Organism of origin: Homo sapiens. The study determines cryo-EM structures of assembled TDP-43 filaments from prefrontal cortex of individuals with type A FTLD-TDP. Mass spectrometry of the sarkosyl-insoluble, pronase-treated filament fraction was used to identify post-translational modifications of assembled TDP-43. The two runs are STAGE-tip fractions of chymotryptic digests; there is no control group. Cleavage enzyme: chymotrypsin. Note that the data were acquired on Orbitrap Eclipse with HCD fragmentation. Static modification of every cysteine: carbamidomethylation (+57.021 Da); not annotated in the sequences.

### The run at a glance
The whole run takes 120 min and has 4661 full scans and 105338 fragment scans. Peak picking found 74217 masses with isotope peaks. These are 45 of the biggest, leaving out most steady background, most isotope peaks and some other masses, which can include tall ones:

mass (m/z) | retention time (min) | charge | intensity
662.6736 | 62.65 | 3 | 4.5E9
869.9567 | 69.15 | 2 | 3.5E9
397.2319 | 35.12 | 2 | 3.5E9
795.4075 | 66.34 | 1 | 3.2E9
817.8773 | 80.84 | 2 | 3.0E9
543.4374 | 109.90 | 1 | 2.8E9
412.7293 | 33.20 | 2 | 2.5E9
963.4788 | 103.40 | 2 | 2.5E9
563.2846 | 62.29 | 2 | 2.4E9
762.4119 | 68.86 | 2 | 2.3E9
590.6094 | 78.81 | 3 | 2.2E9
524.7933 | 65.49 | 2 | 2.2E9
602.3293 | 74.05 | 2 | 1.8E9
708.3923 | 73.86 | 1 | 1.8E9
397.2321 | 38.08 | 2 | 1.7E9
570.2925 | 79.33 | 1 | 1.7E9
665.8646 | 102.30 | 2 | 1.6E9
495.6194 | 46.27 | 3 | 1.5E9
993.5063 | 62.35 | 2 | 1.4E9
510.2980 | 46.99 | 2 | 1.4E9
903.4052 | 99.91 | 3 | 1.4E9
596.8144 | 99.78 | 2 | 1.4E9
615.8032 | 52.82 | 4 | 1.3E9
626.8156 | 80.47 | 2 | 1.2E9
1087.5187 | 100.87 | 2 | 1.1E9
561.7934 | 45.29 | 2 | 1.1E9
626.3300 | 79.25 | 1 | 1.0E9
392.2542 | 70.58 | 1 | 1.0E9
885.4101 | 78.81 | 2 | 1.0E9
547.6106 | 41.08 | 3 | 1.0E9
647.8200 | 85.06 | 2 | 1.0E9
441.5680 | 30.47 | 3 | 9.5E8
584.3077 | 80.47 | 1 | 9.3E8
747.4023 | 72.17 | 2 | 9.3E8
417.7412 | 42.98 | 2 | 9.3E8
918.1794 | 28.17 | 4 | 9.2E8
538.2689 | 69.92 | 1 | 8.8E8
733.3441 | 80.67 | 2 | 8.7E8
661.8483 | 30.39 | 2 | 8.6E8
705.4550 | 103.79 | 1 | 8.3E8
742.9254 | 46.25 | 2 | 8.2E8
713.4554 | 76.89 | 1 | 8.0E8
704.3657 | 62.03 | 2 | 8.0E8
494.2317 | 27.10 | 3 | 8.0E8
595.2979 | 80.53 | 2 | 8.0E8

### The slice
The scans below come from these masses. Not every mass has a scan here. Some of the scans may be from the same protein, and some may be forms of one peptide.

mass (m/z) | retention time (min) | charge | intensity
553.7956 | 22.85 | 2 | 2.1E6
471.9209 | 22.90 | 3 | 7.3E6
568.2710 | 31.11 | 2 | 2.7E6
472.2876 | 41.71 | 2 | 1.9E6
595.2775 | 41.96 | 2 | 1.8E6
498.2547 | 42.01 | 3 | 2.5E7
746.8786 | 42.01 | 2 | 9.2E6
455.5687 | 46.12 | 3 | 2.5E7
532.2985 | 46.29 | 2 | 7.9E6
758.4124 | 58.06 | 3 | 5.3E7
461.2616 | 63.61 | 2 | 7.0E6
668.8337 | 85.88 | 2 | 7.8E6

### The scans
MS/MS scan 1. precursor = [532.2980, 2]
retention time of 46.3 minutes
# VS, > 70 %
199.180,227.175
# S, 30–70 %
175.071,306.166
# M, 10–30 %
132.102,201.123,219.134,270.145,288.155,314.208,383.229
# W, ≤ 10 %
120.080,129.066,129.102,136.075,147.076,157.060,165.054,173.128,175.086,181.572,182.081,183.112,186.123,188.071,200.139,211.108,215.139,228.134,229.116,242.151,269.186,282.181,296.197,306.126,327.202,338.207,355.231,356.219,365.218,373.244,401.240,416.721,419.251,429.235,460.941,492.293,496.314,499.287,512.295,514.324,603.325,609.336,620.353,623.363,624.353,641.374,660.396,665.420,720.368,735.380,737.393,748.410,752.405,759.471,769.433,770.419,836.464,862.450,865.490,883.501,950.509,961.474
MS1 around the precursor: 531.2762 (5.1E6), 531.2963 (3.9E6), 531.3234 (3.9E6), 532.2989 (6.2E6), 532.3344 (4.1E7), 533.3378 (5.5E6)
Peak annotations: 182.081 -> y1 +Y, 609.336 -> y5, 737.393 -> y6 +Q, 836.464 -> y7 +V, 950.509 -> y8 +N, 228.134 -> b2 +LN, 327.202 -> b3 +V, 769.433 -> b7, 720.368 -> y6-NH3, 211.108 -> b2-NH3, 752.405 -> b7-NH3, 865.490 -> b8-NH3, 200.139 -> a2, 136.075 -> immonium Y
Proposed sequence: LNVQGRTLY [0.90]
Protein: Iron-sulfur cluster assembly factor IBA57, mitochondrial (IBA57, Q5T440)
Likely also present: SDCKIQNGAQGIRF [z=3] - 492.293 -> y4, 620.353 -> y5, 748.410 -> y7, 862.450 -> y8

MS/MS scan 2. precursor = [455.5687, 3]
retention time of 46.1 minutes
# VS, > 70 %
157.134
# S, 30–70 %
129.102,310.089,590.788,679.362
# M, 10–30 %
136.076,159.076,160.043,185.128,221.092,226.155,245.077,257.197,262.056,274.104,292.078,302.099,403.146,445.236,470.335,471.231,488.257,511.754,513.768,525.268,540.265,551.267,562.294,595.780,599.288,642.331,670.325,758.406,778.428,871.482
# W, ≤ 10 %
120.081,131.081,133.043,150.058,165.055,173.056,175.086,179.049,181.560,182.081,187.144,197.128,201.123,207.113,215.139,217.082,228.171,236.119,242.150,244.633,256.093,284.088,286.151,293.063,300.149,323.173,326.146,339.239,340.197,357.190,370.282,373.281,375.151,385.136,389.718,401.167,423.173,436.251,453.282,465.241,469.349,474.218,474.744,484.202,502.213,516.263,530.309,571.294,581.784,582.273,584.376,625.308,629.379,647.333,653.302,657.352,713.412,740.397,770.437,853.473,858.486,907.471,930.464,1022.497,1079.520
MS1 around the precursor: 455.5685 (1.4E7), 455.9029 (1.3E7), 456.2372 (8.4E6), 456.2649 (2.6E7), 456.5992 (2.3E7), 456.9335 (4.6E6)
Peak annotations: 150.058 -> y1 +M, 310.089 -> y2 +C, 423.173 -> y3 +I, 551.267 -> y4 +K, 679.362 -> y5 +K, 778.428 -> y6 +V, 389.718 -> y6²⁺, 907.471 -> y7 +E, 1022.497 -> y8 +D, 511.754 -> y8²⁺, 1079.520 -> y9 +G, 540.265 -> y9²⁺, 590.788 -> y10²⁺ +T, 647.333 -> y11²⁺ +L, 185.128 -> b2 +AL, 292.078 -> y2-H2O, 445.236 -> y7-H2O²⁺, 581.784 -> y10-H2O²⁺, 582.273 -> y10-NH3²⁺, 157.134 -> a2, 256.093 -> int(TGD-H2O), 274.104 -> int(TGD), 284.088 -> int(GDE-H2O), 302.099 -> int(GDE), 370.282 -> int(KKI), 401.167 -> int(GDEV), 403.146 -> int(TGDE), 469.349 -> int(VKKI), 530.309 -> int(KKIC), 133.043 -> immonium C(cam)
Proposed sequence: ALTGDEVKKICM [0.99]
Protein: Small ribosomal subunit protein eS4, X isoform (RPS4X, P62701) (or a close relative)

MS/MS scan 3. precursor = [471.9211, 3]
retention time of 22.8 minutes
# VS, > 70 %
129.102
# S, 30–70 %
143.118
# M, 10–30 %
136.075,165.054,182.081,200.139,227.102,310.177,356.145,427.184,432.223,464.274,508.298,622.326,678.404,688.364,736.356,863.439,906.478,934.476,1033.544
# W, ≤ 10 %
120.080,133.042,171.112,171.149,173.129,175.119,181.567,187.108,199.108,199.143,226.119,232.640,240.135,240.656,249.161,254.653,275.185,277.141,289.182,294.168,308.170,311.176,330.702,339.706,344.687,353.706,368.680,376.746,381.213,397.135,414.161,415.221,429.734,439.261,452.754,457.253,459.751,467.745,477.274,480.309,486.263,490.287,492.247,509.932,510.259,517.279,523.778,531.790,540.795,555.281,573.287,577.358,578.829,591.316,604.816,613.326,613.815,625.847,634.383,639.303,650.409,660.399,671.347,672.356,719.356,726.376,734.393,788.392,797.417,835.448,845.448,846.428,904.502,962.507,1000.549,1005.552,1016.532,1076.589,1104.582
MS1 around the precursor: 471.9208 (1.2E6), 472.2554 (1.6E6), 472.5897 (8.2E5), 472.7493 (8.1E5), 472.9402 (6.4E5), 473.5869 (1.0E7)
Peak annotations: 182.081 -> y1 +Y, 310.177 -> y2 +K, 381.213 -> y3 +A, 510.259 -> y4 +E, 639.303 -> y5 +E, 736.356 -> y6 +P, 368.680 -> y6²⁺, 622.326 -> y10²⁺, 415.221 -> y10³⁺, 171.112 -> b2 +AV, 308.170 -> b3 +H, 464.274 -> b4 +R, 232.640 -> b4²⁺, 577.358 -> b5 +I, 289.182 -> b5²⁺, 678.404 -> b6 +T, 339.706 -> b6²⁺, 904.502 -> b8 +PE, 452.754 -> b8²⁺, 1033.544 -> b9 +E, 517.279 -> b9²⁺, 1104.582 -> b10 +A, 492.247 -> y4-H2O, 613.326 -> y10-H2O²⁺, 613.815 -> y10-NH3²⁺, 660.399 -> b6-H2O, 330.702 -> b6-H2O²⁺, 143.118 -> a2, 650.409 -> a6, 1005.552 -> a9, 1076.589 -> a10, 356.145 -> int(PEE), 427.184 -> int(PEEA), 508.298 -> int(HRIT), 555.281 -> int(PEEAK), 136.075 -> immonium Y
Proposed sequence: AVHRITPEEAKY [0.99]
Protein: Small ribosomal subunit protein eS4, X isoform (RPS4X, P62701)

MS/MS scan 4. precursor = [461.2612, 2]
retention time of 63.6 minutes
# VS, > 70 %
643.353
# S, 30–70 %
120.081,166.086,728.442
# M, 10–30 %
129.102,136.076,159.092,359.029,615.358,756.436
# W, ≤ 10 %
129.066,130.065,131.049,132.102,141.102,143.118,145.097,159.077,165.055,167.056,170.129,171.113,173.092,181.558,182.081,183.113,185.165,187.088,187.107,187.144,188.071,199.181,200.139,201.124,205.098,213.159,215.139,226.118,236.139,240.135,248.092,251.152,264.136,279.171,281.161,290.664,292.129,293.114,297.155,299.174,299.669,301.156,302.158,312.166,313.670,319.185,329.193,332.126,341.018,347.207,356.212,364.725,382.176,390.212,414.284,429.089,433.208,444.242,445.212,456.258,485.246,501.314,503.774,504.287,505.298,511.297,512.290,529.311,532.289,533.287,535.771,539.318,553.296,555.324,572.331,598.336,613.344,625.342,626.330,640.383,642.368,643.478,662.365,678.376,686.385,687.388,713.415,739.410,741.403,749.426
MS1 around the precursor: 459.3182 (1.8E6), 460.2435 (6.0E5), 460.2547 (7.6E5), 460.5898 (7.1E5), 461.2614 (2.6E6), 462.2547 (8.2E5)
Peak annotations: 166.086 -> y1 +F, 279.171 -> y2 +I, 749.426 -> y6, 173.092 -> b2 +AT, 329.193 -> b3 +R, 529.311 -> b5 +LS, 643.353 -> b6 +N, 756.436 -> b7 +I, 312.166 -> b3-NH3, 511.297 -> b5-H2O, 625.342 -> b6-H2O, 626.330 -> b6-NH3, 313.670 -> b6-NH3²⁺, 739.410 -> b7-NH3, 145.097 -> a2, 501.314 -> a5, 615.358 -> a6, 728.442 -> a7, 120.081 -> immonium F
Proposed sequence: ATRLSNIF [0.70]; or ATRISNIF [0.25]
Leucine and isoleucine cannot be told apart here.
Protein: Small ribosomal subunit protein eS4, X isoform (RPS4X, P62701) (or a close relative)

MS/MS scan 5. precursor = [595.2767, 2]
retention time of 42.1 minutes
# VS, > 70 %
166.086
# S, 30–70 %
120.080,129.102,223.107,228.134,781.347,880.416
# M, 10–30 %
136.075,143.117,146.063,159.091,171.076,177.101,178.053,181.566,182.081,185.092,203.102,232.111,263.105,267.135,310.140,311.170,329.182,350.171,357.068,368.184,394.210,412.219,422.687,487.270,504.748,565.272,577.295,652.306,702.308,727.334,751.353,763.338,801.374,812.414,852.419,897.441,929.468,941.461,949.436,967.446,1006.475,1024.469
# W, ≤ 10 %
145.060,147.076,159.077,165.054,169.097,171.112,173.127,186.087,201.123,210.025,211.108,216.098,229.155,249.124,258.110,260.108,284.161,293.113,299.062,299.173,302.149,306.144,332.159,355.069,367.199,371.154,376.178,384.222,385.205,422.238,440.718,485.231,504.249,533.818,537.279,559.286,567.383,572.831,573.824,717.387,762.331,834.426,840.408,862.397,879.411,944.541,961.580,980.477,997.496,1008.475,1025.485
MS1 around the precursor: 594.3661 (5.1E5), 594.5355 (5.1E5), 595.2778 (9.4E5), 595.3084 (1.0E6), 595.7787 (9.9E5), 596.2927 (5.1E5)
Peak annotations: 166.086 -> y1 +F, 223.107 -> y2 +G, 310.140 -> y3 +S, 171.112 -> b2 +GL, 299.173 -> b3 +Q, 565.272 -> b5 +EH, 652.306 -> b6 +S, 781.347 -> b7 +E, 880.416 -> b8 +V, 967.446 -> b9 +S, 1024.469 -> b10 +G, 763.338 -> b7-H2O, 862.397 -> b8-H2O, 949.436 -> b9-H2O, 143.117 -> a2, 537.279 -> a5, 852.419 -> a8, 120.080 -> immonium F
Proposed sequence: GLQEHSEVSGF [0.99]
Protein: Iron-sulfur cluster assembly factor IBA57, mitochondrial (IBA57, Q5T440)

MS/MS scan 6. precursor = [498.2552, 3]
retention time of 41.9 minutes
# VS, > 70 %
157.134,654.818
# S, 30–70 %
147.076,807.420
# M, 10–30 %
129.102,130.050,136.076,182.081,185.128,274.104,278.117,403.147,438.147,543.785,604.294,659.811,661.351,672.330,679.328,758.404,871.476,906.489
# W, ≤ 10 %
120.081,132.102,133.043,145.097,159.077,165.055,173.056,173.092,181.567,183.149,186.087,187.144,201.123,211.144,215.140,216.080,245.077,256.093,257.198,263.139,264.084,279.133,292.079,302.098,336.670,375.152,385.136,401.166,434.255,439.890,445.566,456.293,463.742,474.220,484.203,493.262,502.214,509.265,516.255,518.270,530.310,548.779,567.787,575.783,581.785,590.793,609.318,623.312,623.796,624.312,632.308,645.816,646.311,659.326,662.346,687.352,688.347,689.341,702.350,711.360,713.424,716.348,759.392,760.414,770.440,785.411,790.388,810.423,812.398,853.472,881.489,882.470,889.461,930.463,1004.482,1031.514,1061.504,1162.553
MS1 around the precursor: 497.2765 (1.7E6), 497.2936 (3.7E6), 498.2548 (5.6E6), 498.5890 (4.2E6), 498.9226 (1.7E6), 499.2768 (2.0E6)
Against scan 2, this peptide measures about 128.06 Da heavier. Recurring here: scan 2's b2. Shifted by that mass: that scan's y1 to 278.117 (y2 here), y2 to 438.147 (y3 here), y4 to 679.328 (y5 here), y5 to 807.420 (y6 here), y6 to 906.489 (y7 here).
Peak annotations: 147.076 -> y1 +Q, 278.117 -> y2 +M, 438.147 -> y3 +C, 679.328 -> y5 +KI, 807.420 -> y6 +K, 906.489 -> y7 +V, 518.270 -> y8²⁺ +E, 575.783 -> y9²⁺ +D, 604.294 -> y10²⁺ +G, 654.818 -> y11²⁺ +T, 711.360 -> y12²⁺ +L, 185.128 -> b2 +AL, 130.050 -> y1-NH3, 790.388 -> y6-NH3, 889.461 -> y7-NH3, 509.265 -> y8-H2O²⁺, 645.816 -> y11-H2O²⁺, 646.311 -> y11-NH3²⁺, 702.350 -> y12-H2O²⁺, 157.134 -> a2, 159.077 -> int(TG), 173.056 -> int(GD), 187.144 -> int(LT-CO), 215.140 -> int(LT), 245.077 -> int(DE), 256.093 -> int(TGD-H2O), 257.198 -> int(KK), 264.084 -> int(CM-CO), 274.104 -> int(TGD), 292.079 -> int(CM), 302.098 -> int(GDE), 401.166 -> int(GDEV), 403.147 -> int(TGDE), 530.310 -> int(KKIC), 133.043 -> immonium C(cam)
Proposed sequence: ALTGDEVKKICMQ [0.99]
Protein: Small ribosomal subunit protein eS4, X isoform (RPS4X, P62701) (or a close relative)

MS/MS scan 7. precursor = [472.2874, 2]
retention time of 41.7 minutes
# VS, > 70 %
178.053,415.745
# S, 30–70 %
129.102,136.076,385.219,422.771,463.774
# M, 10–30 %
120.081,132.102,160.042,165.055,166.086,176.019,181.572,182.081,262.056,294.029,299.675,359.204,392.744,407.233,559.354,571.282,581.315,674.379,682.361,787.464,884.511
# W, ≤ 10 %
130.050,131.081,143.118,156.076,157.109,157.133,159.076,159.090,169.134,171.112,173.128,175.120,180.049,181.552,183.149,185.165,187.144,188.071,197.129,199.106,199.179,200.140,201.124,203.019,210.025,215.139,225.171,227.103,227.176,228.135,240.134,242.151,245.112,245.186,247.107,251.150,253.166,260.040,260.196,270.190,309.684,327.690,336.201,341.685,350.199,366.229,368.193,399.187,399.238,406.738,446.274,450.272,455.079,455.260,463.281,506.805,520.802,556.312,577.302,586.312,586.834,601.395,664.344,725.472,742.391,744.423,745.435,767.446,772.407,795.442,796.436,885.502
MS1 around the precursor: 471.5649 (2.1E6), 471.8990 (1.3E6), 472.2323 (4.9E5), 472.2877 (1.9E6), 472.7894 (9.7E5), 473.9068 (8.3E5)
Peak annotations: 132.102 -> y1 +L, 245.186 -> y2 +L, 559.354 -> y5 +GRT, 674.379 -> y6 +D, 787.464 -> y7 +L, 270.190 -> b2 +RL, 385.219 -> b3 +D, 299.675 -> b5²⁺ +GR, 350.199 -> b6²⁺ +T, 406.738 -> b7²⁺ +L, 227.176 -> y2-H2O, 253.166 -> b2-NH3, 368.193 -> b3-NH3, 581.315 -> b5-NH3, 682.361 -> b6-NH3, 341.685 -> b6-NH3²⁺, 795.442 -> b7-NH3, 463.281 -> precursor-H2O²⁺, 463.774 -> precursor-NH3²⁺
Proposed sequence: RLDGRTLL [0.99]
Protein: Iron-sulfur cluster assembly factor IBA57, mitochondrial (IBA57, Q5T440)

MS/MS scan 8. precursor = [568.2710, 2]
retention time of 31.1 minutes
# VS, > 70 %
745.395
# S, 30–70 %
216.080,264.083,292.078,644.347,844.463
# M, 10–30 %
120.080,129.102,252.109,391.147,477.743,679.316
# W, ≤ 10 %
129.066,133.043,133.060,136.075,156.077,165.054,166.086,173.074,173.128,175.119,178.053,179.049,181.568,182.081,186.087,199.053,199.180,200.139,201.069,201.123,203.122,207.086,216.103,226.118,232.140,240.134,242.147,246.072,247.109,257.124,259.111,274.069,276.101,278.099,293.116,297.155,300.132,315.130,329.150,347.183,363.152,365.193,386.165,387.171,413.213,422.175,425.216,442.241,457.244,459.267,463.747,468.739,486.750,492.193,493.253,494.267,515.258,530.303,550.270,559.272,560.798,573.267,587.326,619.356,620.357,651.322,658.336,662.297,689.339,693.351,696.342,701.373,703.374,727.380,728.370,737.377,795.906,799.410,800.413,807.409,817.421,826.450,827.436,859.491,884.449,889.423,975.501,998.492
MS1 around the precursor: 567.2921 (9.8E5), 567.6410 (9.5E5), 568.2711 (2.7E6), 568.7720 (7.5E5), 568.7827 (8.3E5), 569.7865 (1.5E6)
Peak annotations: 175.119 -> y1 +R, 232.140 -> y2 +G, 459.267 -> y4 +NL, 530.303 -> y5 +A, 587.326 -> y6 +G, 644.347 -> y7 +G, 745.395 -> y8 +T, 844.463 -> y9 +V, 975.501 -> y10 +M, 292.078 -> b2 +CM, 391.147 -> b3 +V, 492.193 -> b4 +T, 442.241 -> y4-NH3, 727.380 -> y8-H2O, 728.370 -> y8-NH3, 826.450 -> y9-H2O, 827.436 -> y9-NH3, 274.069 -> b2-H2O, 133.043 -> a1, 264.083 -> a2, 363.152 -> a3, 129.066 -> int(GA), 173.128 -> int(VT-CO), 186.087 -> int(AN), 201.123 -> int(VT), 300.132 -> int(GGAN)
Proposed sequence: CMVTGGANLGR [0.99]
Protein: Small ribosomal subunit protein eS4, X isoform (RPS4X, P62701)

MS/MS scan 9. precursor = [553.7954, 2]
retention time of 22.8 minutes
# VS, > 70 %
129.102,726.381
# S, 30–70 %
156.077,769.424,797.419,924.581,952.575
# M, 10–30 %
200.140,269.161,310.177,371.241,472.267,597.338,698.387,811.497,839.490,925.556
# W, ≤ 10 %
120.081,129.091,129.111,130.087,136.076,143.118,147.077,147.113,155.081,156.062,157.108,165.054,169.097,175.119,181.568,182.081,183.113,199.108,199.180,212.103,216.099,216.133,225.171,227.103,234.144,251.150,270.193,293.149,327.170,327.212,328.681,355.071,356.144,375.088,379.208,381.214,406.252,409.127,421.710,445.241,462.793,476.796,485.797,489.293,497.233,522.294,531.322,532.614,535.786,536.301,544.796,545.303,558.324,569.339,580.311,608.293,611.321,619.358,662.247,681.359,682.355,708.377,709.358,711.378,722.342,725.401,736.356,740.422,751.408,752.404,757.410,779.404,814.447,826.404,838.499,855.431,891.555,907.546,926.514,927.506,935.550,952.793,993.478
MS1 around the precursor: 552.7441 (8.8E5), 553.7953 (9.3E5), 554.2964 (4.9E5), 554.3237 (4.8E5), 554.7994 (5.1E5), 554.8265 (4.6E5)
Against scan 3, this peptide measures about 307.17 Da lighter. Shared peaks include scan 3's y1, y2, y3 and y6. Moved by the same mass: scan 3's b5 to 270.193 (b2 here), b6 to 371.241 (b3 here), b8 to 597.338 (b5 here), b9 to 726.381 (b6 here), b10 to 797.419 (b7 here).
Peak annotations: 182.081 -> y1 +Y, 310.177 -> y2 +K, 381.214 -> y3 +A, 736.356 -> y6 +PEE, 270.193 -> b2 +RI, 371.241 -> b3 +T, 597.338 -> b5 +PE, 726.381 -> b6 +E, 797.419 -> b7 +A, 293.149 -> y2-NH3, 580.311 -> b5-NH3, 708.377 -> b6-H2O, 709.358 -> b6-NH3, 779.404 -> b7-H2O, 569.339 -> a5, 698.387 -> a6, 769.424 -> a7, 544.796 -> precursor-H2O²⁺, 356.144 -> int(PEE), 136.076 -> immonium Y
Proposed sequence: RITPEEAKY [0.99]
Protein: Small ribosomal subunit protein eS4, X isoform (RPS4X, P62701)

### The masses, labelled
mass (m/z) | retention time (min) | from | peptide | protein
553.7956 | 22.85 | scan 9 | RITPEEAKY | RPS4X
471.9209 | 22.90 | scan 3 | AVHRITPEEAKY | RPS4X
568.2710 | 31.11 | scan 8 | CMVTGGANLGR | RPS4X
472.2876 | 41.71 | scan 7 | RLDGRTLL | IBA57
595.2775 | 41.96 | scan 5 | GLQEHSEVSGF | IBA57
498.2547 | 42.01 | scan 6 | ALTGDEVKKICMQ | RPS4X (or a close relative)
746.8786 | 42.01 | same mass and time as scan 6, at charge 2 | ALTGDEVKKICMQ | RPS4X (or a close relative)
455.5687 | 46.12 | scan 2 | ALTGDEVKKICM | RPS4X (or a close relative)
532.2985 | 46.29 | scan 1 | LNVQGRTLY | IBA57
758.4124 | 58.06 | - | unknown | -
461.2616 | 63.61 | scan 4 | ATRLSNIF (I or L uncertain) | RPS4X (or a close relative)
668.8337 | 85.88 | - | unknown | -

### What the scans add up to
- Scans 1, 5 and 7: 3 peptides of Iron-sulfur cluster assembly factor IBA57, mitochondrial (IBA57, Q5T440). These scans cover residues 52-59, 100-108 and 114-124 of its 356 residues.
- Scans 2, 3, 4, 6, 8 and 9: 6 peptides of Small ribosomal subunit protein eS4, X isoform (RPS4X, P62701). These scans cover residues 55-67, 110-121, 181-191 and 219-226 of its 263 residues. 3 of the peptides could also come from a close relative.